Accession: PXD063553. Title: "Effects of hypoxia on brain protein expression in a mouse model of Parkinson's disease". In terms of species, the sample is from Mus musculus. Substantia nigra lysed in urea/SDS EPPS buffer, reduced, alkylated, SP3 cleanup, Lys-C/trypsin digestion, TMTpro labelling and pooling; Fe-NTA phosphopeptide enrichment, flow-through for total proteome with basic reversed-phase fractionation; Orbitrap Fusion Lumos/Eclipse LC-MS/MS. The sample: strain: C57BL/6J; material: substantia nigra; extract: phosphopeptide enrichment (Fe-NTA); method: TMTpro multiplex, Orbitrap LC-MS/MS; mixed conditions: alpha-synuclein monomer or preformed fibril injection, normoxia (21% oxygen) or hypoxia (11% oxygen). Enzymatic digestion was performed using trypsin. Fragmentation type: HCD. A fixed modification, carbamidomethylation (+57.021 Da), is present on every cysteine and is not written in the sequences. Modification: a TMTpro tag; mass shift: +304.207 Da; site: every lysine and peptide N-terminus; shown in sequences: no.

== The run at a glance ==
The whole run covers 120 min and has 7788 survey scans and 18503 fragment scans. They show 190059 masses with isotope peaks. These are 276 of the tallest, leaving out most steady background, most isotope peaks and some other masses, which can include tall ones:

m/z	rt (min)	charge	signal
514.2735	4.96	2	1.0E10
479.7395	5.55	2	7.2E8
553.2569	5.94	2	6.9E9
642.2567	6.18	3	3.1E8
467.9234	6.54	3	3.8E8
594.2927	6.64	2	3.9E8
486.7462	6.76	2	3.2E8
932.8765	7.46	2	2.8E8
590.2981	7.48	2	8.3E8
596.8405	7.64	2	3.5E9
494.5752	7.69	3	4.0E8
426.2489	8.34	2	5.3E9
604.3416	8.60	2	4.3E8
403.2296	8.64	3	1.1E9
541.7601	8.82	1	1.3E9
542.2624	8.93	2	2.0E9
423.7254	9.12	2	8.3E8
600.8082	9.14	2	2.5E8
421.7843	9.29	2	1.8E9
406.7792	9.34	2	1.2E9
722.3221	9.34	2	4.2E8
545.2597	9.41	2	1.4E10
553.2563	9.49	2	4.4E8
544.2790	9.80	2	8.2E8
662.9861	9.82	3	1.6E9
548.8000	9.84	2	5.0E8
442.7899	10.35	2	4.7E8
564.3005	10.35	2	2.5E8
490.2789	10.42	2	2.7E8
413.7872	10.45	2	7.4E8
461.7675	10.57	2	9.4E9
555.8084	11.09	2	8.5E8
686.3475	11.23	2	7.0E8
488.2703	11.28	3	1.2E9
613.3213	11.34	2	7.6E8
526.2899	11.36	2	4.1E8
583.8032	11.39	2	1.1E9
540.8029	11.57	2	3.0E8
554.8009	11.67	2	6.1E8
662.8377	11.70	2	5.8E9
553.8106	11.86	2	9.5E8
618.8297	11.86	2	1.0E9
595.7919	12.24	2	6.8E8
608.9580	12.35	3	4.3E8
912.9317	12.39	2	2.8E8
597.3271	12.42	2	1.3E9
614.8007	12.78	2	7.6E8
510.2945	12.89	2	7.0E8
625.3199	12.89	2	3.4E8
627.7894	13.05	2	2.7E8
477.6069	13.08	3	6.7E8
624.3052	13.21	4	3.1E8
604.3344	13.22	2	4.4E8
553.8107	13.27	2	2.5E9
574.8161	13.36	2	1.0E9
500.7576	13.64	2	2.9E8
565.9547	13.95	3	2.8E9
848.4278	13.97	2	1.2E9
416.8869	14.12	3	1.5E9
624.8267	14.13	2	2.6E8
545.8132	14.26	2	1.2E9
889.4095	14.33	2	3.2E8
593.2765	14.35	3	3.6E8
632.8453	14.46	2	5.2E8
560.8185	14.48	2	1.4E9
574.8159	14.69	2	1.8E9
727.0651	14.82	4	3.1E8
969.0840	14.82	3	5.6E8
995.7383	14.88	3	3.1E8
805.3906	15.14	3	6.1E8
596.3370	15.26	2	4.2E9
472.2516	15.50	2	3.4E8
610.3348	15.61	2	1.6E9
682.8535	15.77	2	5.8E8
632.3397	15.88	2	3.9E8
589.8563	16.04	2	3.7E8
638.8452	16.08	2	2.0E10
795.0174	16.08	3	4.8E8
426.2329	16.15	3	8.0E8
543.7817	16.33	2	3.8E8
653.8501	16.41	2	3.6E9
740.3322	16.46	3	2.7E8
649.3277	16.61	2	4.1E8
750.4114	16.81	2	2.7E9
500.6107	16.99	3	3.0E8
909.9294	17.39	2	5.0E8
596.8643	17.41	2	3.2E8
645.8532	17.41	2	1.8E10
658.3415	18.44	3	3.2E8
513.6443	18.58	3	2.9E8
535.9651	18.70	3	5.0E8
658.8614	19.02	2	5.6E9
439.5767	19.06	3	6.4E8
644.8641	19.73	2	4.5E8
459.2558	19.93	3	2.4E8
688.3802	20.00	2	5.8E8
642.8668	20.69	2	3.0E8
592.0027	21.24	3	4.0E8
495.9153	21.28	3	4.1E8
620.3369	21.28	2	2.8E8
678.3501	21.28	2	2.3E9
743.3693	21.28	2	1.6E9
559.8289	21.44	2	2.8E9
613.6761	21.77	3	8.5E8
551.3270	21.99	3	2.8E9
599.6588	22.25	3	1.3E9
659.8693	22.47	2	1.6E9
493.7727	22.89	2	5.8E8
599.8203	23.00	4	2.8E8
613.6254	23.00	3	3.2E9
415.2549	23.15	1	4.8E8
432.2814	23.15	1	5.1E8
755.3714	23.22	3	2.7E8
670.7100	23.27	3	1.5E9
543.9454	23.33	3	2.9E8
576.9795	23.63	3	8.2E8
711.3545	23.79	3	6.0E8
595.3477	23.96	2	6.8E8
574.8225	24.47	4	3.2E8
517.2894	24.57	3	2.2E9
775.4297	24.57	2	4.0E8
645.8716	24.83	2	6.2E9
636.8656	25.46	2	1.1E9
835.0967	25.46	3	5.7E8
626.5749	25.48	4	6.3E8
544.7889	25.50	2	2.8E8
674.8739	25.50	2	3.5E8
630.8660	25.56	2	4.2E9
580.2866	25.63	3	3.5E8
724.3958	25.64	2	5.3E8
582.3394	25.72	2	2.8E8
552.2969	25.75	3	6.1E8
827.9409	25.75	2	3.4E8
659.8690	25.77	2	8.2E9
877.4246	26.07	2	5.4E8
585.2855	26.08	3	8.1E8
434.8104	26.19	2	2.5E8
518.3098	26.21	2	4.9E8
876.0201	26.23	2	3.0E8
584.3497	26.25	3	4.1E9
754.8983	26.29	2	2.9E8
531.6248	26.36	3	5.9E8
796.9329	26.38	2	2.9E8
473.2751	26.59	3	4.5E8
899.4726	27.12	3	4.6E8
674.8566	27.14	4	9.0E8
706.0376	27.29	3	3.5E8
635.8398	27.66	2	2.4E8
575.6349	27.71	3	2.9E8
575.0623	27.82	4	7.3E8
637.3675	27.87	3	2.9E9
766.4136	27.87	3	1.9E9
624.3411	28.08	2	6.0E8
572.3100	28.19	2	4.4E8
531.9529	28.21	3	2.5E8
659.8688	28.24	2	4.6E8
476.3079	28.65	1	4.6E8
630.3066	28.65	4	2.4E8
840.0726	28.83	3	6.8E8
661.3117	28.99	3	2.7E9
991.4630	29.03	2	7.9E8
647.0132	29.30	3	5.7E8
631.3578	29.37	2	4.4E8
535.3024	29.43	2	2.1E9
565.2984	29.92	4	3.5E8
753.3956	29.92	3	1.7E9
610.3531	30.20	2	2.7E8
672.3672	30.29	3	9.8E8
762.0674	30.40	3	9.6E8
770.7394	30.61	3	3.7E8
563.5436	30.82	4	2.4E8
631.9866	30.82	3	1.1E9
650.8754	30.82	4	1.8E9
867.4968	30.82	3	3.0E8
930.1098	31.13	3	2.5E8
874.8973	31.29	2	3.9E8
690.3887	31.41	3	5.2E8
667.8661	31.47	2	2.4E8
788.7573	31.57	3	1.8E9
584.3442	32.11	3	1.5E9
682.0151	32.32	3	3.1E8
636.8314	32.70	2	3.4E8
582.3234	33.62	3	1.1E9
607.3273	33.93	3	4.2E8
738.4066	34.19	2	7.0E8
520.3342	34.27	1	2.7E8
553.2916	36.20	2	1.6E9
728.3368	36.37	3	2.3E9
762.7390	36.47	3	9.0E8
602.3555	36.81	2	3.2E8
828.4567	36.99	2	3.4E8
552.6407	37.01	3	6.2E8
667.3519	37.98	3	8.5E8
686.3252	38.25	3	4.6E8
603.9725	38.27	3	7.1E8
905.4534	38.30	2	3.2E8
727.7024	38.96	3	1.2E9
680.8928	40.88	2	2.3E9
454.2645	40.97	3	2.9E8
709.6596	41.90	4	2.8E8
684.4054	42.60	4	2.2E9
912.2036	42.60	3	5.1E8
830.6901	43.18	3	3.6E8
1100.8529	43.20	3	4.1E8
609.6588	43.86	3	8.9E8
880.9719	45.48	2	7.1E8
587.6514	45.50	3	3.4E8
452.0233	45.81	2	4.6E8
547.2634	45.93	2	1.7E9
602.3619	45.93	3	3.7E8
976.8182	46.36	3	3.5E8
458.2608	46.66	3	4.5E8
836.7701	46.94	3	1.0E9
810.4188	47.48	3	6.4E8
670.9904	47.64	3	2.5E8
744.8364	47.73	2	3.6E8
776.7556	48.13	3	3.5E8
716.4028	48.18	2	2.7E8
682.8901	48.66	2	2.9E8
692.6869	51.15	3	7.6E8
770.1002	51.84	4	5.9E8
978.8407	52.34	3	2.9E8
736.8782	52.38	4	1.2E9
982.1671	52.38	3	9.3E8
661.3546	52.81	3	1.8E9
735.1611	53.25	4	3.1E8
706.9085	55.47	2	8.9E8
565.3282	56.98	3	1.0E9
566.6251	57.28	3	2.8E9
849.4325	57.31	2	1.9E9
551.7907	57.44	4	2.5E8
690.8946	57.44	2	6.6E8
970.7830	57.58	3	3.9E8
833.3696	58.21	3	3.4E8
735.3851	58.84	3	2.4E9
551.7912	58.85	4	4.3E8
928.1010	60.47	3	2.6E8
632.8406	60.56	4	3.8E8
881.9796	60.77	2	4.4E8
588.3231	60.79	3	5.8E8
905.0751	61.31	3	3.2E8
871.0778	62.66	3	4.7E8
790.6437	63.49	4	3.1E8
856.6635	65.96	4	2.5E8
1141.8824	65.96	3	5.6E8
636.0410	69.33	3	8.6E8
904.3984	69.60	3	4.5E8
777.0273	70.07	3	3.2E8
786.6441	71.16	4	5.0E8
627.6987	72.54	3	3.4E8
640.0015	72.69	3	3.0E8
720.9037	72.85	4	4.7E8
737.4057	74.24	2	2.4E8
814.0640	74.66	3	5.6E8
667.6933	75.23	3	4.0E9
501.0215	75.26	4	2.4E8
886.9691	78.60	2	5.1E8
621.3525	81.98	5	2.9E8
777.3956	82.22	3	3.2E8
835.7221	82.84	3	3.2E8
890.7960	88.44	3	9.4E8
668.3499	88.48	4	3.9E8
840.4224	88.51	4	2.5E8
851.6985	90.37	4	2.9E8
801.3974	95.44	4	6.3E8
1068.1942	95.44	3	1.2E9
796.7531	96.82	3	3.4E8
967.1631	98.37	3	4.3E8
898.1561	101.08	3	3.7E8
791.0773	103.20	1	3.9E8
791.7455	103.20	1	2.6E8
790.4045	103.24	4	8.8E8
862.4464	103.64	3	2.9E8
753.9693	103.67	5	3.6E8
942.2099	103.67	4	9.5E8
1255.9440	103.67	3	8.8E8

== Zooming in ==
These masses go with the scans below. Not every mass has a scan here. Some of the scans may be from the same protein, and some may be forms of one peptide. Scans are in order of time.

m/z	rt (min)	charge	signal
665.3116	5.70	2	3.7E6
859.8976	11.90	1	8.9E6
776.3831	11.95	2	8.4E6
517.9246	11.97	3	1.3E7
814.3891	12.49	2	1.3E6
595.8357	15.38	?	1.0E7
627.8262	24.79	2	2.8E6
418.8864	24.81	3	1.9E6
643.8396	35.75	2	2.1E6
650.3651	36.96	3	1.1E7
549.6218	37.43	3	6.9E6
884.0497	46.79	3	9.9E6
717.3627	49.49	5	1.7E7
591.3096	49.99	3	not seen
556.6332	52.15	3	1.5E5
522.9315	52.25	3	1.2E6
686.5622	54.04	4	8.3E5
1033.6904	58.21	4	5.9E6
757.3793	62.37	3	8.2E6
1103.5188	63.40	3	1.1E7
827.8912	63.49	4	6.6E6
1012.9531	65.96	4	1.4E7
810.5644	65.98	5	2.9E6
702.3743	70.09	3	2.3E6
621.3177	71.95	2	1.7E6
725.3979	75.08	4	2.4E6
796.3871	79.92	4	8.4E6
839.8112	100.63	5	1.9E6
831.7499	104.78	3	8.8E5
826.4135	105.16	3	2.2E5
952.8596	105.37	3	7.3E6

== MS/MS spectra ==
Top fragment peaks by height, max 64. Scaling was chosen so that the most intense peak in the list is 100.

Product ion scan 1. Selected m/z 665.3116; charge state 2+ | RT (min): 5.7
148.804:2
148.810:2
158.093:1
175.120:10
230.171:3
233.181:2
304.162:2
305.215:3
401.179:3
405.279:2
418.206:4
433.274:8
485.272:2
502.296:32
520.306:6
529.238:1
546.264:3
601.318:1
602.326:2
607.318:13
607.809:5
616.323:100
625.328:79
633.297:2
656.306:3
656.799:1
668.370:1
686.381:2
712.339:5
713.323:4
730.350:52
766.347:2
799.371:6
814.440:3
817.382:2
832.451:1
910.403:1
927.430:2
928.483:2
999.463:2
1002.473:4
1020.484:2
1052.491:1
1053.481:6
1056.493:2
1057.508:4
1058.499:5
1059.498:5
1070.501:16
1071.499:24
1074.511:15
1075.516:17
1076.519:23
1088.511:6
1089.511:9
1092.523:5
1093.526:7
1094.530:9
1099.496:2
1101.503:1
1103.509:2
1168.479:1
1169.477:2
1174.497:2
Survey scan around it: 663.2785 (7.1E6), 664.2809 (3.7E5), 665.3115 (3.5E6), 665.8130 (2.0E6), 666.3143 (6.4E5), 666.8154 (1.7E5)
Peak labels: 175.120: y1 +R, 304.162: y2 +E, 418.206: y3 +N, 546.264: y4 +Q, 633.297: y5 +S, 730.350: y6 +P, 433.274: b1 +Q, 158.093: y1-17, 401.179: y3-17, 529.238: y4-17, 712.339: y6-18, 713.323: y6-17, 799.371: y7-98, 502.296: b2-98, 686.381: b4-98, 766.347: b4-18, 814.440: b5-98, 928.483: b6-98, 405.279: a1, 616.323: parent-98^2, 656.306: parent-18^2, 656.799: parent-17^2, 305.215: tag ion
Sequence: QS(ph)PSQNER
Confidence in the match: 99%
Protein: Adenomatous polyposis coli protein (Apc, Q61315)

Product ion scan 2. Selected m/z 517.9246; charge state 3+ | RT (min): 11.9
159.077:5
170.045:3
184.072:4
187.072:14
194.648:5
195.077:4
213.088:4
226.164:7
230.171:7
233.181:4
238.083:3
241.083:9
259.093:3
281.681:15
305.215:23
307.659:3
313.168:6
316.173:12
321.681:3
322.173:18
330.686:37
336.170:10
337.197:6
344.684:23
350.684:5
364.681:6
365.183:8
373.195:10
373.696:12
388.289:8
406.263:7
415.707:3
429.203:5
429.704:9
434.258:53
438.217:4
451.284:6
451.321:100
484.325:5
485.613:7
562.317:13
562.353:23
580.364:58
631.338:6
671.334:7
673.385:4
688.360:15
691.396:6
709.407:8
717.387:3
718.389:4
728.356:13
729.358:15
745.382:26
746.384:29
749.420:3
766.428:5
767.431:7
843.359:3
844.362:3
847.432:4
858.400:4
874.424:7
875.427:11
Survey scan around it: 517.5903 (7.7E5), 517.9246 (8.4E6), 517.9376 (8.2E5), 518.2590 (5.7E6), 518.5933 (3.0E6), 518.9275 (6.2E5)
Peak labels: 451.321: y1 +K, 226.164: y1^2, 580.364: y2 +E, 709.407: y3 +E, 766.428: y4 +G, 434.258: b1 +E, 562.317: b2 +Q, 843.359: b5 +S(ph)GG, 562.353: y2-18, 281.681: y2-18^2, 691.396: y3-18, 631.338: b3-98, 688.360: b4-98, 745.382: b5-98, 874.424: b6-98, 406.263: a1, 159.077: int. GE-28, 187.072: int. GE, 241.083: int. EE-18, 259.093: int. EE, 305.215: tag ion, 844.362: b5 iso1
Sequence: EQS(ph)GGEEK
Confidence in the match: 98%
Protein: Sodium channel protein type 1 subunit alpha (Scn1a, A2APX8)

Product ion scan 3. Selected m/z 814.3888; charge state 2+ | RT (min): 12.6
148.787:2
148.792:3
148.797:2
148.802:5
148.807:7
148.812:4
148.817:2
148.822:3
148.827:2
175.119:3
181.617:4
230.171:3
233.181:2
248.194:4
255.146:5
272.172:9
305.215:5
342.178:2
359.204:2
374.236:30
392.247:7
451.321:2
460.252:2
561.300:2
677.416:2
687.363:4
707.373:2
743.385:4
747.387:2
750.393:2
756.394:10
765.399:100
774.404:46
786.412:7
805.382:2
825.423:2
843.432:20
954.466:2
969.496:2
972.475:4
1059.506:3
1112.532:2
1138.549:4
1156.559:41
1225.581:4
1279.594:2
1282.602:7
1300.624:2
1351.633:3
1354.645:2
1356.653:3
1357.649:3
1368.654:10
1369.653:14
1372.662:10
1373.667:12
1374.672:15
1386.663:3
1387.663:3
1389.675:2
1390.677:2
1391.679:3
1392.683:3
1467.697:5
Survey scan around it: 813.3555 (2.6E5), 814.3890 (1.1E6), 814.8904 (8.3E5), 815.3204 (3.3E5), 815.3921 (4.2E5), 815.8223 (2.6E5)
Peak labels: 175.119: y1 +R, 272.172: y2 +P, 359.204: y3 +S, 460.252: y4 +T, 561.300: y5 +T, 786.412: y8 +PGA, 843.432: y9 +G, 972.475: y10 +E, 1059.506: y11 +S, 1156.559: y12 +P, 255.146: y2-17, 342.178: y3-17, 825.423: y9-18, 954.466: y10-18, 1138.549: y12-18, 687.363: b4-98, 969.496: b8-98, 765.399: parent-98^2, 805.382: parent-18^2, 305.215: tag ion
Sequence: S(ph)PSEGPGATTSPR
Confidence in the match: 99%
Protein: Adenomatous polyposis coli protein (Apc, Q61315)

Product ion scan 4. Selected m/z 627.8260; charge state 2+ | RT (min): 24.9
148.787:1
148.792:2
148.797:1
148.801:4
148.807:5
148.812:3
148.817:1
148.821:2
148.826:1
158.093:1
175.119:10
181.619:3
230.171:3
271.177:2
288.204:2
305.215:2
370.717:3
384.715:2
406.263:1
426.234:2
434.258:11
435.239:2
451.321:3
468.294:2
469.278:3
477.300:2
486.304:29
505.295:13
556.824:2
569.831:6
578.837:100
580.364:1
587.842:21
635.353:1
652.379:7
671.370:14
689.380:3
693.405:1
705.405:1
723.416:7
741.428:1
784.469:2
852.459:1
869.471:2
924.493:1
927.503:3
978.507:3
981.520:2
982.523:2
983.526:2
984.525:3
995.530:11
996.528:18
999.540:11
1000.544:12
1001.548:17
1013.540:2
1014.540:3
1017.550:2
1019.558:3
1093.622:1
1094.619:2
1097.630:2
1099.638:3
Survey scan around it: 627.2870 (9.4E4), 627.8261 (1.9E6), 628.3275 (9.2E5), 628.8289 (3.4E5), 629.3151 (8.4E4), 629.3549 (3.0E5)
Peak labels: 175.119: y1 +R, 288.204: y2 +L, 486.304: y4 +PT, 434.258: b1 +E, 505.295: b2 +A, 158.093: y1-17, 271.177: y2-17, 468.294: y4-18, 469.278: y4-17, 652.379: y6-98, 723.416: y7-98, 671.370: b4-98, 869.471: b6-98, 406.263: a1, 477.300: a2, 578.837: parent-98^2, 305.215: tag ion
Sequence: EAPS(ph)PTLR
Confidence in the match: 99%
Protein: Adenomatous polyposis coli protein (Apc, Q61315)

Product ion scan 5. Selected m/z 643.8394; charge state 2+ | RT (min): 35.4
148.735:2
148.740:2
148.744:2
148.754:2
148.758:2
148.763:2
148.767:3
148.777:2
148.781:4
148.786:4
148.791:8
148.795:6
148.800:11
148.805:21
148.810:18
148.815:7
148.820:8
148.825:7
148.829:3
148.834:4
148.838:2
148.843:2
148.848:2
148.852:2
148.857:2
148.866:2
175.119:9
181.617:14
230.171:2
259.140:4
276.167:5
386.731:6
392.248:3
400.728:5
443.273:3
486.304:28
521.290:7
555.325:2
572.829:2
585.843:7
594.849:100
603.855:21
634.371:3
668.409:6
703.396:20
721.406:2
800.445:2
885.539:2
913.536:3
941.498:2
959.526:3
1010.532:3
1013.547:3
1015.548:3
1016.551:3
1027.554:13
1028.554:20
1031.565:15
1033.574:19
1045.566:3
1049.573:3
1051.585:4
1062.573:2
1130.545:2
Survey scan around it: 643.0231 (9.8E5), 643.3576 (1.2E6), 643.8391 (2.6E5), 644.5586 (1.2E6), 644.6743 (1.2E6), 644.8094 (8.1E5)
Peak labels: 175.119: y1 +R, 276.167: y2 +T, 486.304: y4 +PI, 392.248: b1 +S, 521.290: b2 +E, 634.371: b3 +L, 259.140: y2-17, 555.325: y5-98, 668.409: y6-98, 703.396: b4-98, 800.445: b5-98, 913.536: b6-98, 594.849: parent-98^2
Sequence: SELS(ph)PITR
Confidence in the match: 99%
Protein: Adenomatous polyposis coli protein (Apc, Q61315)

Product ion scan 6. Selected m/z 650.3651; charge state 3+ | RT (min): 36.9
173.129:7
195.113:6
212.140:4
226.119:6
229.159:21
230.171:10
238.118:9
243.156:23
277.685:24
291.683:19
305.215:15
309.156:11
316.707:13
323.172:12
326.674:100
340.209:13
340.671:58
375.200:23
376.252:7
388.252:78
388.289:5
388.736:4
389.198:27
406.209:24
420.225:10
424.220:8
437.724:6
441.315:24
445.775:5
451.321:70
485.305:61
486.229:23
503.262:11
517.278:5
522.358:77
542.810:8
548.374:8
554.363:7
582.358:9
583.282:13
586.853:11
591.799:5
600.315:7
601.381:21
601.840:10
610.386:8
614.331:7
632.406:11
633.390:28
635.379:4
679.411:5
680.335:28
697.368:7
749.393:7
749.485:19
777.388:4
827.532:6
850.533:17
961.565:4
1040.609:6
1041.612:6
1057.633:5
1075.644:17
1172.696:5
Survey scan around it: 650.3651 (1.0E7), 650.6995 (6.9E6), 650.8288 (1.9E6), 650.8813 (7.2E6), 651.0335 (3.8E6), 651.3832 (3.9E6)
Peak labels: 451.321: y1 +K, 522.358: y2 +A, 749.485: y4 +VQ, 850.533: y5 +T, 1075.644: y7 +PQ, 1172.696: y8 +P, 586.853: y8^2, 635.379: y9^2 +P, 486.229: b1 +T(ph), 583.282: b2 +P, 680.335: b3 +P, 777.388: b4 +P, 632.406: y3-18, 633.390: y3-17, 961.565: y6-17, 1057.633: y7-18, 485.305: b2-98, 582.358: b3-98, 679.411: b4-98, 749.393: a4, 323.172: int. PPQ, 420.225: int. PPPQ, 424.220: int. PPQT, 517.278: int. PPPPQ, 614.331: int. PPPPPQ, 305.215: tag ion
Sequence: T(ph)PPPPPQTVQAK
Confidence in the match: 99%
Protein: Adenomatous polyposis coli protein (Apc, Q61315)

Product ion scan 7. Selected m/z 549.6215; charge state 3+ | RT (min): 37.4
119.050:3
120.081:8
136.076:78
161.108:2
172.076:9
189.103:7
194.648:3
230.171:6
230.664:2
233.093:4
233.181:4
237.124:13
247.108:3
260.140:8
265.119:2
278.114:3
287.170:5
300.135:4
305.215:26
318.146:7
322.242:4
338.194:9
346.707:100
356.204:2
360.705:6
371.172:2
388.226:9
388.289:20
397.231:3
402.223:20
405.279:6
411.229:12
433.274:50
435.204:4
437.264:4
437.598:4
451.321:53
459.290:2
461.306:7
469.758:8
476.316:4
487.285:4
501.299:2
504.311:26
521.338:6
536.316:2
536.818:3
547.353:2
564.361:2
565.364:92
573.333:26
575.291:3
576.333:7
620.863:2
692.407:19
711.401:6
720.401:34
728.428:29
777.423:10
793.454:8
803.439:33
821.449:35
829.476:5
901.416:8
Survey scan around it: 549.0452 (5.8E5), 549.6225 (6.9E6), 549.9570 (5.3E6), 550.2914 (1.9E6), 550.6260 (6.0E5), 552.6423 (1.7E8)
Peak labels: 451.321: y1 +K, 565.364: y2 +N, 728.428: y3 +Y, 829.476: y4 +T, 433.274: b1 +Q, 504.311: b2 +A, 547.353: y2-18, 711.401: y3-17, 356.204: y3-17^2, 487.285: b2-17, 573.333: b3-98, 720.401: b4-98, 821.449: b5-98, 901.416: b5-18, 405.279: a1, 476.316: a2, 237.124: int. TY-28, 247.108: int. TY-18, 265.119: int. TY, 278.114: int. YN, 120.081: imm F, 136.076: imm Y, 305.215: tag ion
Sequence: QAS(ph)FTYNK
Confidence in the match: 99%
Protein: Sodium channel protein type 1 subunit alpha (Scn1a, A2APX8)

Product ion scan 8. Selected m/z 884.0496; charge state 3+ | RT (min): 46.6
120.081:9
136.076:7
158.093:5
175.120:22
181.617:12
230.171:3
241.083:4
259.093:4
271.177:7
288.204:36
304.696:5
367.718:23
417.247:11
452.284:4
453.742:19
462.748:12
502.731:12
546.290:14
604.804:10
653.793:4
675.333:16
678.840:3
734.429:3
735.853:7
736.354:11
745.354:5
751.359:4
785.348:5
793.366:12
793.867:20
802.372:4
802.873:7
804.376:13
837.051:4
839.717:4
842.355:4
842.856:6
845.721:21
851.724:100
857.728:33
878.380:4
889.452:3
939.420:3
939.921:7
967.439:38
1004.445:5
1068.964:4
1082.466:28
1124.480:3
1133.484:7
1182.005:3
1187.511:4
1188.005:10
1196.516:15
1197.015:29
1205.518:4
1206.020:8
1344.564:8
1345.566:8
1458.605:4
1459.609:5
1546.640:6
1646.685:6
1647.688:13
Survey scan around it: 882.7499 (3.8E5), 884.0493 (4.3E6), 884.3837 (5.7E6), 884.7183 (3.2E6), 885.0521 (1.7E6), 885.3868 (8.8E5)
Peak labels: 175.120: y1 +R, 288.204: y2 +I, 417.247: y3 +E, 546.290: y4 +E, 675.333: y5 +E, 804.376: y6 +E, 967.439: y7 +Y, 1082.466: y8 +D, 1344.564: y10 +FD, 1458.605: y11 +N, 1646.685: y13 +TS, 452.284: b1 +F, 304.696: b2^2 +R, 502.731: b6^2, 653.793: b9^2 +TSN, 842.355: b12^2 +FDD, 158.093: y1-17, 271.177: y2-17, 734.429: b4-98, 367.718: b4-98^2, 453.742: b6-98^2, 604.804: b9-98^2, 735.853: b11-98^2, 793.366: b12-98^2, 939.420: b14-98^2, 878.380: parent-17^3, 241.083: int. EE-18, 259.093: int. EE, 120.081: imm F, 136.076: imm Y, 736.354: b11-98^2 iso1, 793.867: b12-98^2 iso1, 842.856: b12^2 iso1, 939.921: b14-98^2 iso1, 1345.566: y10 iso1, 1459.609: y11 iso1
Sequence: FRGS(ph)GDTSNFDDYEEEEIR
Confidence in the match: 99%
Protein: cAMP-dependent protein kinase catalytic subunit beta (Prkacb, P68181)

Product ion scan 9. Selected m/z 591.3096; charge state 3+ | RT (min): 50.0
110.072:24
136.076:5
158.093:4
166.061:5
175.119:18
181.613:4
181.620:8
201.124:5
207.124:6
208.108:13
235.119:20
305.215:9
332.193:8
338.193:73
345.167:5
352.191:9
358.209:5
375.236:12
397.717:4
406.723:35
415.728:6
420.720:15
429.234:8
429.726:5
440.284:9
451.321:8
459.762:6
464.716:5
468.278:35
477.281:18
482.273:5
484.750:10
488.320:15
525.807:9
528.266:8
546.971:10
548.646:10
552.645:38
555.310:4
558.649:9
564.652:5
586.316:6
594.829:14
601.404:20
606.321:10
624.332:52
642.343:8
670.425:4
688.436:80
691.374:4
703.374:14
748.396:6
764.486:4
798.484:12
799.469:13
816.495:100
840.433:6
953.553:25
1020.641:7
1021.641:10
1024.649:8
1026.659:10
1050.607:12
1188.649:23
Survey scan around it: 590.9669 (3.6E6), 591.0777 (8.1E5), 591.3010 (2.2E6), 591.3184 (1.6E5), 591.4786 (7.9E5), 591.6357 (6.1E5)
Peak labels: 175.119: y1 +R, 375.236: y3 +SI, 488.320: y4 +L, 601.404: y5 +L, 688.436: y6 +S, 816.495: y7 +Q, 953.553: y8 +H, 477.281: y8^2, 1050.607: y9 +P, 525.807: y9^2, 468.278: b1 +Y, 555.310: b2 +S, 158.093: y1-17, 358.209: y3-17, 670.425: y6-18, 798.484: y7-18, 799.469: y7-17, 624.332: b3-98, 429.726: b5-98^2, 440.284: a1, 558.649: parent-98^3, 201.124: int. SL, 207.124: int. PH-28, 235.119: int. PH, 110.072: imm H, 136.076: imm Y, 305.215: tag ion
Sequence: YSS(ph)PHQSLLSIR
Confidence in the match: 98%
Protein: Sodium channel protein type 1 subunit alpha (Scn1a, A2APX8)

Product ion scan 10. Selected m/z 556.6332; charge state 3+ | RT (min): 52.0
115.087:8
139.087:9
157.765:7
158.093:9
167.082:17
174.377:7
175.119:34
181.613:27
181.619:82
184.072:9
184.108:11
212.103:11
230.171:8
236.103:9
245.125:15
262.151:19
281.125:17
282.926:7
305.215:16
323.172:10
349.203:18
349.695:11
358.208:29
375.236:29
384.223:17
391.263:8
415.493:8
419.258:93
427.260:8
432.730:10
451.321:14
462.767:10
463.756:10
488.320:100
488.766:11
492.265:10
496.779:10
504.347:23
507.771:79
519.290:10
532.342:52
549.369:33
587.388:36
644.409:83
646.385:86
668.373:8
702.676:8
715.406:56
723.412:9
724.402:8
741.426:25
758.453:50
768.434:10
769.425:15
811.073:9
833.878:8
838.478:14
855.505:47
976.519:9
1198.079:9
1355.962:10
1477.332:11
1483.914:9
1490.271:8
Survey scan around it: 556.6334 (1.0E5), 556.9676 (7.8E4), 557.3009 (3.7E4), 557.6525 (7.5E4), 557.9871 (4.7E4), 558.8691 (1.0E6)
Peak labels: 175.119: y1 +R, 262.151: y2 +S, 375.236: y3 +L, 488.320: y4 +L, 587.388: y5 +V, 644.409: y6 +G, 758.453: y7 +N, 855.505: y8 +P, 419.258: b1 +N, 532.342: b2 +L, 646.385: b3 +N, 158.093: y1-17, 245.125: y2-17, 358.208: y3-17, 741.426: y7-17, 838.478: y8-17, 462.767: y9-98^2, 715.406: b4-98, 391.263: a1, 504.347: a2, 184.108: int. PN-28, 212.103: int. PN, 384.223: int. NGVL, 305.215: tag ion
Sequence: NLNS(ph)PNGVLLSR
Confidence in the match: 99%
Protein: Semaphorin-6D (Sema6d, Q76KF0)

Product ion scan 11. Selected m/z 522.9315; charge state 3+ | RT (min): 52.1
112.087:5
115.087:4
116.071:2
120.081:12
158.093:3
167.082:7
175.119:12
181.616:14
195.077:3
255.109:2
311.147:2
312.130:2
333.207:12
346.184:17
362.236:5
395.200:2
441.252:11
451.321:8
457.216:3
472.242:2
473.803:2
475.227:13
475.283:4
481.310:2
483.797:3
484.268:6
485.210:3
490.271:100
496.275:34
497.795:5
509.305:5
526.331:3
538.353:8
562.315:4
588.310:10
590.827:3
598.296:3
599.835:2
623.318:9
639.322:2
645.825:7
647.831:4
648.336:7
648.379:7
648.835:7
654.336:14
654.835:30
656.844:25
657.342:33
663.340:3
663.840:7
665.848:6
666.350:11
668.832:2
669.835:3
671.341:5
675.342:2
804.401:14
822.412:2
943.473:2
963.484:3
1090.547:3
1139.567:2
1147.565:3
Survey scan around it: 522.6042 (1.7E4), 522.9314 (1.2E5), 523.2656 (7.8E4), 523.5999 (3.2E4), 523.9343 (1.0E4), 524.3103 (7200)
Peak labels: 175.119: y1 +R, 346.184: y3 +GN, 475.227: y4 +E, 588.310: y5 +I, 362.236: b1 +G, 509.305: b2 +F, 333.207: b3^2 +R, 158.093: y1-17, 457.216: y4-18, 804.401: y7-98, 648.379: b3-17, 441.252: b5-98^2, 497.795: b6-98^2, 562.315: b7-98^2, 590.827: b8-98^2, 481.310: a2, 490.271: parent-98^3, 112.087: imm R-17, 120.081: imm F
Sequence: GFRFS(ph)IEGNR
Confidence in the match: 99%
Protein: Sodium channel protein type 1 subunit alpha (Scn1a, A2APX8)

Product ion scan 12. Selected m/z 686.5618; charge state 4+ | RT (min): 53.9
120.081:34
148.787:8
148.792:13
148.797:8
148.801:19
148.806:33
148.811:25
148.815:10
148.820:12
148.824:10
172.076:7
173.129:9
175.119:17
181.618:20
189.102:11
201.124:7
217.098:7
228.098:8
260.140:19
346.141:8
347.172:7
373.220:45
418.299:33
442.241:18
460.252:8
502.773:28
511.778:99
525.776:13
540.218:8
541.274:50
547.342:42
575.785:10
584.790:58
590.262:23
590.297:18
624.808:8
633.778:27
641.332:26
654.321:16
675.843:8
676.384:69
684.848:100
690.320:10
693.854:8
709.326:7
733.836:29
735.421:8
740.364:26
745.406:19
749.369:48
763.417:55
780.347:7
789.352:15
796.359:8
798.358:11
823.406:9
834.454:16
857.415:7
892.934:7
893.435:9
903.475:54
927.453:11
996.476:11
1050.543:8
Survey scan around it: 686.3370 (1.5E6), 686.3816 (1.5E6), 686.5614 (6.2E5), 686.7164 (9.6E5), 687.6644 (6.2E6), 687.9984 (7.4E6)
Peak labels: 175.119: y1 +R, 373.220: y3 +PT, 540.218: y4 +S(ph), 590.262: y10^2, 633.778: y11^2 +S, 690.320: y12^2 +L, 733.836: y13^2 +S, 798.358: y14^2 +E, 418.299: b1 +L, 547.342: b2 +E, 676.384: b3 +E, 763.417: b4 +S, 834.454: b5 +A, 996.476: b15^2, 442.241: y4-98, 654.321: y6-98, 541.274: y10-98^2, 584.790: y11-98^2, 641.332: y12-98^2, 684.848: y13-98^2, 749.369: y14-98^2, 789.352: y14-18^2, 745.406: b4-18, 903.475: b6-98, 1050.543: b7-98, 735.421: a4, 173.129: int. SL-28, 201.124: int. SL, 120.081: imm F
Sequence: LEESAS(ph)FESLSPSSRPDS(ph)PTR
Confidence in the match: 98%
Protein: Adenomatous polyposis coli protein (Apc, Q61315)

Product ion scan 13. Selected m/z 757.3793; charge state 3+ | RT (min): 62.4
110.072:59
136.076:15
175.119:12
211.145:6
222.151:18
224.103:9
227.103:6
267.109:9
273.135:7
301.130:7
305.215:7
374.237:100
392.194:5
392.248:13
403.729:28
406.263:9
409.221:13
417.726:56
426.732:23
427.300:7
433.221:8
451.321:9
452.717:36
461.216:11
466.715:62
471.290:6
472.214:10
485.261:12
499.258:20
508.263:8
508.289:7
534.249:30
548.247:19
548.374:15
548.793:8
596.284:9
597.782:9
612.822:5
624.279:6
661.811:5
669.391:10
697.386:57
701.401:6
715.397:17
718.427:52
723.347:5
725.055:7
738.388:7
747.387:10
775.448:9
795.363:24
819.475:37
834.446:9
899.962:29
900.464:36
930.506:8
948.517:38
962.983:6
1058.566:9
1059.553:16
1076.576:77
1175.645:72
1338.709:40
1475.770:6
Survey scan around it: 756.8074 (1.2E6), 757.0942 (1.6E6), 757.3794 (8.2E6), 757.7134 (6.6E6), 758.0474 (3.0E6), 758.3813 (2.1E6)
Peak labels: 175.119: y1 +R, 409.221: y3 +FS, 508.289: y4 +V, 718.427: y6 +PL, 819.475: y7 +T, 948.517: y8 +E, 1076.576: y9 +Q, 1175.645: y10 +V, 1338.709: y11 +Y, 1475.770: y12 +H, 738.388: y12^2, 899.962: y15^2 +PPE, 472.214: b1 +S(ph), 795.363: b4 +PPE, 466.715: b5^2 +H, 548.247: b6^2 +Y, 597.782: b7^2 +V, 661.811: b8^2 +Q, 392.194: y3-17, 701.401: y6-17, 930.506: y8-18, 1058.566: y9-18, 1059.553: y9-17, 471.290: b2-98, 697.386: b4-98, 834.446: b5-98, 417.726: b5-98^2, 499.258: b6-98^2, 548.793: b7-98^2, 612.822: b8-98^2, 211.145: int. PL, 227.103: int. PE, 267.109: int. EH, 273.135: int. HY-28, 301.130: int. HY, 461.216: int. PPEH, 624.279: int. PPEHY, 723.347: int. PPEHYV, 110.072: imm H, 136.076: imm Y, 305.215: tag ion, 900.464: y15^2 iso1
Sequence: S(ph)PPEHYVQETPLVFSR
Confidence in the match: 99%
Protein: Adenomatous polyposis coli protein (Apc, Q61315)

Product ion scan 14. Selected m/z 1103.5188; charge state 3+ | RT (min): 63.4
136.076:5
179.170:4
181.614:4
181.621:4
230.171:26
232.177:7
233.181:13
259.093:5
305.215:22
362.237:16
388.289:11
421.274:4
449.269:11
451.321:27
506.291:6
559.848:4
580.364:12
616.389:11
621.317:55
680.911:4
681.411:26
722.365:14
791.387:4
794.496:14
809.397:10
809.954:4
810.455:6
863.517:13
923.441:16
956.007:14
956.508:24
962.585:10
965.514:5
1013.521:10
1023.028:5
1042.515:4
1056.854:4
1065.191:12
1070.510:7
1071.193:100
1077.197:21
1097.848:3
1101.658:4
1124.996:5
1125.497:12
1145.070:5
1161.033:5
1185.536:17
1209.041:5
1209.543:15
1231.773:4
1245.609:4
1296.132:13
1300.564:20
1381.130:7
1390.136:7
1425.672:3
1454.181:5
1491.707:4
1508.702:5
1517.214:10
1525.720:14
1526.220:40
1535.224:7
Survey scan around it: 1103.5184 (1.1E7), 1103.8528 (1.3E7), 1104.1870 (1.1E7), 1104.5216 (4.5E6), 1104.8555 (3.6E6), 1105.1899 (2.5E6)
Peak labels: 451.321: y1 +K, 580.364: y2 +E, 681.411: y3 +T, 794.496: y4 +I, 362.237: b1 +G, 449.269: b2 +S, 506.291: b3 +G, 621.317: b4 +D, 722.365: b5 +T, 809.397: b6 +S, 923.441: b7 +N, 1070.510: b8 +F, 1185.536: b9 +D, 1300.564: b10 +D, 1124.996: b17^2, 863.517: y5-98, 962.585: y6-98, 559.848: y7-98^2, 1231.773: y8-98, 616.389: y8-98^2, 680.911: y9-98^2, 809.954: y11-98^2, 956.007: y13-98^2, 1013.521: y14-98^2, 791.387: b6-18, 1209.041: b19-98^2, 421.274: a2, 1042.515: a8, 1097.848: parent-17^3, 259.093: int. EE, 136.076: imm Y, 305.215: tag ion, 810.455: y11-98^2 iso1, 956.508: y13-98^2 iso1, 1125.497: b17^2 iso1
Sequence: GSGDTSNFDDYEEEEIRVS(ph)ITEK
Confidence in the match: 99%
Protein: cAMP-dependent protein kinase catalytic subunit beta (Prkacb, P68181)

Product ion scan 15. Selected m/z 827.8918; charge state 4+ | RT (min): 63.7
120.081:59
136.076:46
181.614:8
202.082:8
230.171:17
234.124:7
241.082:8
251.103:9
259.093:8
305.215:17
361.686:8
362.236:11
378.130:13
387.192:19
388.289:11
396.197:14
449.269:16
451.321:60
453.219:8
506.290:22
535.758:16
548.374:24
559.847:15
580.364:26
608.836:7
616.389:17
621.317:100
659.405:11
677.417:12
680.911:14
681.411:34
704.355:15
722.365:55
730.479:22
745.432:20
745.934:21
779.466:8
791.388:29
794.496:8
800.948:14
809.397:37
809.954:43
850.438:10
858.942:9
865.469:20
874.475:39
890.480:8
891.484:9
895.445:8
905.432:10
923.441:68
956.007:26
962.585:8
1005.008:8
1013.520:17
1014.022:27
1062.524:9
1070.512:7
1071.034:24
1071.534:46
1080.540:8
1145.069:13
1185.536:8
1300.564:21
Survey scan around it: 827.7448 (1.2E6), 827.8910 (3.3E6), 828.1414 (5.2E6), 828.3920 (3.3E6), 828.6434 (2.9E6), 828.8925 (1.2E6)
The same neutral mass as scan 14, in a different charge state and at about the same time. The peaks in common include scan 14's b7, b8, b9, b10, y1, y2, y3 and y4.
Peak labels: 451.321: y1 +K, 580.364: y2 +E, 681.411: y3 +T, 794.496: y4 +I, 608.836: y7^2 +RVS(ph), 858.942: y11^2, 362.236: b1 +G, 449.269: b2 +S, 506.290: b3 +G, 621.317: b4 +D, 722.365: b5 +T, 809.397: b6 +S, 923.441: b7 +N, 1070.512: b8 +F, 1185.536: b9 +D, 1300.564: b10 +D, 962.585: y6-98, 559.847: y7-98^2, 616.389: y8-98^2, 680.911: y9-98^2, 745.432: y10-98^2, 809.954: y11-98^2, 874.475: y12-98^2, 956.007: y13-98^2, 1013.520: y14-98^2, 1071.034: y15-98^2, 704.355: b5-18, 791.388: b6-18, 905.432: b7-18, 895.445: a7, 202.082: int. SN, 241.082: int. EE-18, 259.093: int. EE, 378.130: int. FDD, 120.081: imm F, 136.076: imm Y, 305.215: tag ion, 745.934: y10-98^2 iso1, 1014.022: y14-98^2 iso1, 1071.534: y15-98^2 iso1
Sequence: GSGDTSNFDDYEEEEIRVS(ph)ITEK
Confidence in the match: 99%
Protein: cAMP-dependent protein kinase catalytic subunit beta (Prkacb, P68181)

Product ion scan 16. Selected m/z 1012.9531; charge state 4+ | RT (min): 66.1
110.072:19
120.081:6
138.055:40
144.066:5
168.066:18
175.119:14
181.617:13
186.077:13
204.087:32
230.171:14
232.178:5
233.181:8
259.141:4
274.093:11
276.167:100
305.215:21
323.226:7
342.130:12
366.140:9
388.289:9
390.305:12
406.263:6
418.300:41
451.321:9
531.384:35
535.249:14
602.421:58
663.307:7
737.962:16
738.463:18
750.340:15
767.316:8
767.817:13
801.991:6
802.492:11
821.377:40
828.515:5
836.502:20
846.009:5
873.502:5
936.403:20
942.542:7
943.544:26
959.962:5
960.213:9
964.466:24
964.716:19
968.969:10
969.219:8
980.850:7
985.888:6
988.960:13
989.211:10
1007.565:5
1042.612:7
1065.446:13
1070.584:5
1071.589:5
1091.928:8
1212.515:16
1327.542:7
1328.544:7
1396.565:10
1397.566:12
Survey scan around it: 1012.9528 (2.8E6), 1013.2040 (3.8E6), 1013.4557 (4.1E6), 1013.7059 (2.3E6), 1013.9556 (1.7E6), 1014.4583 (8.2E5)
Peak labels: 175.119: y1 +R, 276.167: y2 +T, 535.249: y5 +GSD, 663.307: y6 +Q, 750.340: y7 +S, 821.377: y8 +A, 936.403: y9 +D, 1065.446: y10 +E, 1212.515: y11 +F, 1327.542: y12 +D, 418.300: b1 +L, 531.384: b2 +L, 602.421: b3 +A, 828.515: b5 +PE, 943.544: b6 +D, 1042.612: b7 +V, 737.962: b8^2 +K, 801.991: b9^2 +Q, 259.141: y2-17, 1396.565: y13-98, 767.316: y14-98^2, 836.502: b10-98^2, 942.542: b12-98^2, 390.305: a1, 342.130: int. PED, 873.502: int. PEDVK, 110.072: imm H, 120.081: imm F, 305.215: tag ion, 738.463: b8^2 iso1, 767.817: y14-98^2 iso1, 802.492: b9^2 iso1, 1328.544: y12 iso1, 1397.566: y13-98 iso1
Sequence: LLAPEDVKQS(ph)PDEFCHS(ph)DFEDASQGSDTR
Confidence in the match: 99%
Protein: BTB/POZ domain-containing protein KCTD16 (Kctd16, Q5DTY9)

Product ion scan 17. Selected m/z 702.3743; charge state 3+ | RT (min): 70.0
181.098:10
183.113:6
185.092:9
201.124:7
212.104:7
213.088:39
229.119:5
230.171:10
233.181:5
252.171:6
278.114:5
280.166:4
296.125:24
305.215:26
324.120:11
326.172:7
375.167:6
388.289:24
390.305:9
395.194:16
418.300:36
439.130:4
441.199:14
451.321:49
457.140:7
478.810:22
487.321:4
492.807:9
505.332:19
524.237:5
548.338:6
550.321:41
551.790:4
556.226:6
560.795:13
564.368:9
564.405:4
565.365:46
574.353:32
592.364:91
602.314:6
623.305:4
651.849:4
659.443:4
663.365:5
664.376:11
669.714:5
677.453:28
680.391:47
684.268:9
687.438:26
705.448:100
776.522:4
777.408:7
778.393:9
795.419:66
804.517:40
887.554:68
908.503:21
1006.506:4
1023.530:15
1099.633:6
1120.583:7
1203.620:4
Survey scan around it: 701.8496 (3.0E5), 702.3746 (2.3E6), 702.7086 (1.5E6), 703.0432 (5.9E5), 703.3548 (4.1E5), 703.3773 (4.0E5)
Peak labels: 451.321: y1 +K, 565.365: y2 +N, 680.391: y3 +D, 795.419: y4 +D, 908.503: y5 +L, 1023.530: y6 +D, 1120.583: y7 +P, 560.795: y7^2, 418.300: b1 +I, 505.332: b2 +S, 592.364: b3 +S, 705.448: b4 +I, 804.517: b5 +V, 548.338: y2-17, 663.365: y3-17, 777.408: y4-18, 778.393: y4-17, 1006.506: y6-17, 551.790: y7-18^2, 1203.620: y8-98, 602.314: y8-98^2, 651.849: y9-98^2, 487.321: b2-18, 574.353: b3-18, 687.438: b4-18, 887.554: b6-98, 1099.633: b8-98, 390.305: a1, 564.368: a3, 677.453: a4, 776.522: a5, 669.714: parent-98^3, 183.113: int. SI-18, 185.092: int. PD-28, 201.124: int. SI, 213.088: int. PD, 229.119: int. DL, 326.172: int. PDL, 441.199: int. PDLD, 556.226: int. PDLDD, 305.215: tag ion
Sequence: ISSIVT(ph)PDLDDNK
Confidence in the match: 99%
Protein: Adenomatous polyposis coli protein (Apc, Q61315)

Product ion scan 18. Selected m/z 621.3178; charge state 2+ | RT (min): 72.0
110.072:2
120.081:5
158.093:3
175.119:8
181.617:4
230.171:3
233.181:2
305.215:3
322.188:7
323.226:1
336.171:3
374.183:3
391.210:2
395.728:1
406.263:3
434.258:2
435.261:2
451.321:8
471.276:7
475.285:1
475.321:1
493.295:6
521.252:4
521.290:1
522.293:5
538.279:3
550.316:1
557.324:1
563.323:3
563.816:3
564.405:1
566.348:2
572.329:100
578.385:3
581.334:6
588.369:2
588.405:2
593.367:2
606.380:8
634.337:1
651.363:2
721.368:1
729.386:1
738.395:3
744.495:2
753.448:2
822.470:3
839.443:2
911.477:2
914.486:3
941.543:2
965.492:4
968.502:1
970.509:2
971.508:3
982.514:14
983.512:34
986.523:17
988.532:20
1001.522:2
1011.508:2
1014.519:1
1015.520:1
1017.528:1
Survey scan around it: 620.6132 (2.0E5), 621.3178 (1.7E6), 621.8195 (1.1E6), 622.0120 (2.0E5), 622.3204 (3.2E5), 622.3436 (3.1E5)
Peak labels: 175.119: y1 +R, 322.188: y2 +F, 406.263: b1 +T, 493.295: b2 +S, 606.380: b3 +L, 753.448: b4 +F, 158.093: y1-17, 391.210: y3-98, 538.279: y4-98, 651.363: y5-98, 738.395: y6-98, 475.285: b2-18, 588.369: b3-18, 822.470: b5-98, 578.385: a3, 572.329: parent-98^2, 120.081: imm F, 305.215: tag ion
Sequence: TSLFS(ph)FR
Confidence in the match: 95%
Protein: Sodium channel protein type 1 subunit alpha (Scn1a, A2APX8) (or a close relative)

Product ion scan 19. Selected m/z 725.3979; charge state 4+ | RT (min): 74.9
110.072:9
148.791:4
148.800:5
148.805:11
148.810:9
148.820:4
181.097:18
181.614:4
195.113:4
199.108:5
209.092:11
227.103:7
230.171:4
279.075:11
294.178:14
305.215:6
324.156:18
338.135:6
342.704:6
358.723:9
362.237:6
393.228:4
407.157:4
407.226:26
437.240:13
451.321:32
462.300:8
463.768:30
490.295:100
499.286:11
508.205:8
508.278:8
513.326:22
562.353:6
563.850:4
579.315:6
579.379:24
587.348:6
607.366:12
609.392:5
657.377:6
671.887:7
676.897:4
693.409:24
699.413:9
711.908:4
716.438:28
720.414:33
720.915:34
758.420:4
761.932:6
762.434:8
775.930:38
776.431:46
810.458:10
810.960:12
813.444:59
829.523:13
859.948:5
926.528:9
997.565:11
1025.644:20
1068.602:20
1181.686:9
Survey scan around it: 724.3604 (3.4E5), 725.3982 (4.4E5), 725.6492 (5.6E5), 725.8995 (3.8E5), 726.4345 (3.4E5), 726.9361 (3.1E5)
Peak labels: 451.321: y1 +K, 579.379: y2 +Q, 716.438: y3 +H, 358.723: y3^2, 829.523: y4 +L, 1025.644: y6 +PV, 513.326: y6^2, 563.850: y7^2 +T, 607.366: y8^2 +S, 671.887: y9^2 +E, 720.414: y10^2 +P, 362.237: b1 +G, 490.295: b2 +Q, 587.348: b3 +P, 813.444: b5 +PE, 926.528: b6 +L, 997.565: b7 +A, 1068.602: b8 +A, 1181.686: b9 +L, 562.353: y2-17, 699.413: y3-17, 761.932: y11-98^2, 810.458: y12-98^2, 462.300: a2, 181.097: int. TP-18, 195.113: int. PP, 199.108: int. TP, 209.092: int. PE-18, 227.103: int. PE, 279.075: int. PT(ph), 324.156: int. PPE, 437.240: int. PPEL, 508.278: int. PPELA, 579.315: int. PPELAA, 110.072: imm H, 305.215: tag ion, 720.915: y10^2 iso1, 762.434: y11-98^2 iso1, 810.960: y12-98^2 iso1
Sequence: GQPPELAALPT(ph)PESTPVLHQK
Confidence in the match: 99%
Protein: Semaphorin-6D (Sema6d, Q76KF0)

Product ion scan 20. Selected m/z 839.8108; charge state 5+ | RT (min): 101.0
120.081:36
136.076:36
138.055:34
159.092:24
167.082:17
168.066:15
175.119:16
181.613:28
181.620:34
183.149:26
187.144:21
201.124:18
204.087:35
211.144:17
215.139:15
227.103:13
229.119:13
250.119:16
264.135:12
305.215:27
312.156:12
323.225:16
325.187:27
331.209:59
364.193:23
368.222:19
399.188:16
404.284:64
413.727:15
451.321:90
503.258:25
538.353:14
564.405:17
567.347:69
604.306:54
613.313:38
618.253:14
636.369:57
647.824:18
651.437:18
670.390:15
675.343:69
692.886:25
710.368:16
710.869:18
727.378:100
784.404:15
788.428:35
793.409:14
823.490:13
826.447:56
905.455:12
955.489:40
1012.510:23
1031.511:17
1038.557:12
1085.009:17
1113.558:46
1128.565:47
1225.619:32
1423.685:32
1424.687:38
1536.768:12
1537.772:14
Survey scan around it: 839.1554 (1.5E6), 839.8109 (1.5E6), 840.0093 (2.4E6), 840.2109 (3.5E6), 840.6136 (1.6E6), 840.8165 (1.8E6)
Peak labels: 175.119: y1 +R, 331.209: y3 +GV, 503.258: y5 +GD, 604.306: y6 +T, 675.343: y7 +A, 788.428: y8 +L, 1031.511: y10 +NE, 1128.565: y11 +P, 1225.619: y12 +P, 613.313: y12^2, 404.284: b1 +V, 567.347: b2 +Y, 727.378: b3 +C, 826.447: b4 +V, 955.489: b5 +E, 1012.510: b6 +G, 1113.558: b7 +T, 647.824: y13-98^2, 1423.685: y14-98, 1536.768: y15-98, 183.149: int. PI-28, 187.144: int. LT-28, 201.124: int. SL, 211.144: int. PI, 215.139: int. LT, 229.119: int. VE, 325.187: int. PIN, 120.081: imm F, 136.076: imm Y, 305.215: tag ion, 1424.687: y14-98 iso1, 1537.772: y15-98 iso1
Sequence: VYCVEGTPINFSTATSLSDLTIES(ph)PPNELATGDGVR
Confidence in the match: 95%
Protein: Adenomatous polyposis coli protein (Apc, Q61315)

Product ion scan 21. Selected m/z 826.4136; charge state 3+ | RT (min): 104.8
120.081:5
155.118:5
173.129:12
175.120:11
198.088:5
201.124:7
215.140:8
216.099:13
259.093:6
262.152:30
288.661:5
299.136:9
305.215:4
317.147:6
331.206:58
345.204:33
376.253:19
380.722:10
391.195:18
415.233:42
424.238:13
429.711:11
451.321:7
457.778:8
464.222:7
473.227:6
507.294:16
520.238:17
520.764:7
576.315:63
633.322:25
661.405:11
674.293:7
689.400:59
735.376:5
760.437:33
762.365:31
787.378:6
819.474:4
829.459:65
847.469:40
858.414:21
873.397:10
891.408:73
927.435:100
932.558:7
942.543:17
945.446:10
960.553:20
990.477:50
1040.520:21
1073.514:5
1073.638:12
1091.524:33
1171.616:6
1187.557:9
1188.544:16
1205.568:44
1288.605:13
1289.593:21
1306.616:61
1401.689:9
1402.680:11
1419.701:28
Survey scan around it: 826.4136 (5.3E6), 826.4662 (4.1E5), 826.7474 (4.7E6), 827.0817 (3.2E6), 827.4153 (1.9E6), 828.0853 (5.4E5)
Peak labels: 175.120: y1 +R, 262.152: y2 +S, 391.195: y3 +E, 520.238: y4 +E, 633.322: y5 +L, 762.365: y6 +E, 891.408: y7 +E, 990.477: y8 +V, 1091.524: y9 +T, 1205.568: y10 +N, 1306.616: y11 +T, 1419.701: y12 +L, 376.253: b1 +A, 507.294: b2 +M, 674.293: b3 +S(ph), 787.378: b4 +I, 858.414: b5 +A, 945.446: b6 +S, 1171.616: b8 +IL, 873.397: y7-18, 1073.514: y9-18, 1187.557: y10-18, 1188.544: y10-17, 1288.605: y11-18, 1289.593: y11-17, 1401.689: y12-18, 1402.680: y12-17, 576.315: b3-98, 689.400: b4-98, 760.437: b5-98, 847.469: b6-98, 927.435: b6-18, 960.553: b7-98, 1040.520: b7-18, 1073.638: b8-98, 173.129: int. SI-28, 198.088: int. TN-18, 201.124: int. SI, 215.140: int. LT, 216.099: int. TN, 259.093: int. EE, 299.136: int. TNT-18, 317.147: int. TNT, 305.215: tag ion
Sequence: AMS(ph)IASILTNTVEELEESR
Confidence in the match: 99%
Protein: Sodium channel protein type 1 subunit alpha (Scn1a, A2APX8)

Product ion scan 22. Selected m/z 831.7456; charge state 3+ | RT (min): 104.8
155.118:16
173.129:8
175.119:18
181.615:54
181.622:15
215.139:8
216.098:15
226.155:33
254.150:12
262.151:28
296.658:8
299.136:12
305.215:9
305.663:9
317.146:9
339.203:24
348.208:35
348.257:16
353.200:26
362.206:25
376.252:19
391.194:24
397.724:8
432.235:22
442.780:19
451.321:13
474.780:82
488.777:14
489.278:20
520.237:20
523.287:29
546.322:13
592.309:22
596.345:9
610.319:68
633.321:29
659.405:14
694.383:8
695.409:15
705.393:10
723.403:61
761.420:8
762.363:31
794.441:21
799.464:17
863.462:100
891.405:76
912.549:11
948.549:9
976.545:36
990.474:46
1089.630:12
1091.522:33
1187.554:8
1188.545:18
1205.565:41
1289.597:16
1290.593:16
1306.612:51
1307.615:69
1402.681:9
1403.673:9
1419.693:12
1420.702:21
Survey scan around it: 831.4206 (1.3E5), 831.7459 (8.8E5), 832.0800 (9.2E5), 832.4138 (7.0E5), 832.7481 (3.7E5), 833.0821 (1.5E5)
Relative to scan 21, this peptide measures about 16.00 Da heavier. Shared peaks include scan 21's y5, y6, y7, y8, y9, y10, y11 and y12. Shifted by that mass: that scan's b2 to 523.287.
Peak labels: 175.119: y1 +R, 262.151: y2 +S, 391.194: y3 +E, 520.237: y4 +E, 633.321: y5 +L, 762.363: y6 +E, 891.405: y7 +E, 990.474: y8 +V, 1091.522: y9 +T, 1205.565: y10 +N, 1306.612: y11 +T, 1419.693: y12 +L, 376.252: b1 +A, 523.287: b2 +M(ox), 610.319: b3 +S, 723.403: b4 +I, 794.441: b5 +A, 1187.554: y10-18, 1188.545: y10-17, 1289.597: y11-17, 546.322: b3-64, 592.309: b3-18, 659.405: b4-64, 705.393: b4-18, 863.462: b6-98, 976.545: b7-98, 1089.630: b8-98, 348.257: a1, 695.409: a4, 215.139: int. LT, 216.098: int. TN, 299.136: int. TNT-18, 317.146: int. TNT, 305.215: tag ion, 1290.593: y11-17 iso1, 1307.615: y11 iso1
Sequence: AM(ox)SIAS(ph)ILTNTVEELEESR
Confidence in the match: 99%
Protein: Sodium channel protein type 1 subunit alpha (Scn1a, A2APX8)

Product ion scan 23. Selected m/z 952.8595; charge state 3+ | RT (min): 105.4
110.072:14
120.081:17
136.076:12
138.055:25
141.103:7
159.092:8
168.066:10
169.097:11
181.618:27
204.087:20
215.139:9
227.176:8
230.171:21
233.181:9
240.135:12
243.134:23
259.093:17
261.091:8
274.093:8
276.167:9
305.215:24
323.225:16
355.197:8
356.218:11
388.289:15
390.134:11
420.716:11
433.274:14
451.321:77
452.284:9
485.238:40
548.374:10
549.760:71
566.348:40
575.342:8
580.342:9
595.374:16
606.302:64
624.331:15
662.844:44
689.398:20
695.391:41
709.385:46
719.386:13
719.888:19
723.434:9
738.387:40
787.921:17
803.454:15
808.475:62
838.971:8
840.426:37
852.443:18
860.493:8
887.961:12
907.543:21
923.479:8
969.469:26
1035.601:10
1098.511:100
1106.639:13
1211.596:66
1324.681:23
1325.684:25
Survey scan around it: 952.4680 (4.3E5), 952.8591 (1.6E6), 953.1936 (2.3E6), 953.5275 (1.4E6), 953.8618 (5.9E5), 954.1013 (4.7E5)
Peak labels: 451.321: y1 +K, 566.348: y2 +D, 695.391: y3 +E, 808.475: y4 +L, 907.543: y5 +V, 1035.601: y6 +Q, 1106.639: y7 +A, 433.274: b1 +Q, 580.342: b2 +F, 709.385: b3 +E, 840.426: b4 +M, 969.469: b5 +E, 1098.511: b6 +E, 1211.596: b7 +L, 1324.681: b8 +I, 215.139: int. EL-28, 227.176: int. LI, 243.134: int. EL, 259.093: int. EE, 261.091: int. EM, 356.218: int. ELI, 390.134: int. EME, 120.081: imm F, 305.215: tag ion, 1325.684: b8 iso1
Sequence: QFEMEELILELAAQVLEDK
Confidence in the match: 99%
Protein: Calsequestrin-1 (Casq1, O09165)

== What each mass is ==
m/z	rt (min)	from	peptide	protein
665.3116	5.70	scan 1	QS(ph)PSQNER	Apc
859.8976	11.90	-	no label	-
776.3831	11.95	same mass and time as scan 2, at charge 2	EQS(ph)GGEEK	Scn1a
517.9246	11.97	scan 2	EQS(ph)GGEEK	Scn1a
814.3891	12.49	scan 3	S(ph)PSEGPGATTSPR	Apc
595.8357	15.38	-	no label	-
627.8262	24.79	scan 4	EAPS(ph)PTLR	Apc
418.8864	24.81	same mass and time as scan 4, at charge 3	EAPS(ph)PTLR	Apc
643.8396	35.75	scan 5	SELS(ph)PITR	Apc
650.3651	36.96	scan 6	T(ph)PPPPPQTVQAK	Apc
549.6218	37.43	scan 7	QAS(ph)FTYNK	Scn1a
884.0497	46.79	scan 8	FRGS(ph)GDTSNFDDYEEEEIR	Prkacb
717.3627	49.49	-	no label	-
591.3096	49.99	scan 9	YSS(ph)PHQSLLSIR	Scn1a
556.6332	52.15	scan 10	NLNS(ph)PNGVLLSR	Sema6d
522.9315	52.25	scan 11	GFRFS(ph)IEGNR	Scn1a
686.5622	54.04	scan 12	LEESAS(ph)FESLSPSSRPDS(ph)PTR	Apc
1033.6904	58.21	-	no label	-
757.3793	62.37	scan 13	S(ph)PPEHYVQETPLVFSR	Apc
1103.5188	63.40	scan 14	GSGDTSNFDDYEEEEIRVS(ph)ITEK	Prkacb
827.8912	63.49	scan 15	GSGDTSNFDDYEEEEIRVS(ph)ITEK	Prkacb
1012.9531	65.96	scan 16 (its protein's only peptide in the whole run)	LLAPEDVKQS(ph)PDEFCHS(ph)DFEDASQGSDTR	Kctd16 (rests on one peptide)
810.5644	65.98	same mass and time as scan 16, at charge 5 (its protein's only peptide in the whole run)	LLAPEDVKQS(ph)PDEFCHS(ph)DFEDASQGSDTR	Kctd16 (rests on one peptide)
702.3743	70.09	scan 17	ISSIVT(ph)PDLDDNK	Apc
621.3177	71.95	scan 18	TSLFS(ph)FR	Scn1a (or a close relative)
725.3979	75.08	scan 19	GQPPELAALPT(ph)PESTPVLHQK	Sema6d
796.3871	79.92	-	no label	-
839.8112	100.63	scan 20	VYCVEGTPINFSTATSLSDLTIES(ph)PPNELATGDGVR	Apc
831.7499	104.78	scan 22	AM(ox)SIAS(ph)ILTNTVEELEESR	Scn1a
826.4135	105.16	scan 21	AMS(ph)IASILTNTVEELEESR	Scn1a
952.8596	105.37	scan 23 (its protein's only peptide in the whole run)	QFEMEELILELAAQVLEDK	Casq1 (rests on one peptide)

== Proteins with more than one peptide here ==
- Scans 1, 3, 4, 5, 6, 12, 13, 17 and 20: 9 peptides of Adenomatous polyposis coli protein (Apc, Q61315). These scans cover residues 1039-1046, 1370-1385, 1437-1448, 1639-1674, 1703-1715, 2260-2272, 2280-2287, 2446-2453 and 2456-2476 of its 2845 residues.
- Scans 2, 7, 9, 11, 18, 21 and 22: 6 peptides of Sodium channel protein type 1 subunit alpha (Scn1a, A2APX8). These scans cover residues 508-515, 533-542, 549-560, 572-578, 713-731 and 1937-1944 of its 2009 residues. 1 of the peptides could also come from a close relative.
- Scans 8, 14 and 15: 2 peptides of cAMP-dependent protein kinase catalytic subunit beta (Prkacb, P68181). These scans cover residues 319-343 of its 351 residues.
- Scans 10 and 19: 2 peptides of Semaphorin-6D (Sema6d, Q76KF0). These scans cover residues 763-783 and 980-991 of its 1073 residues.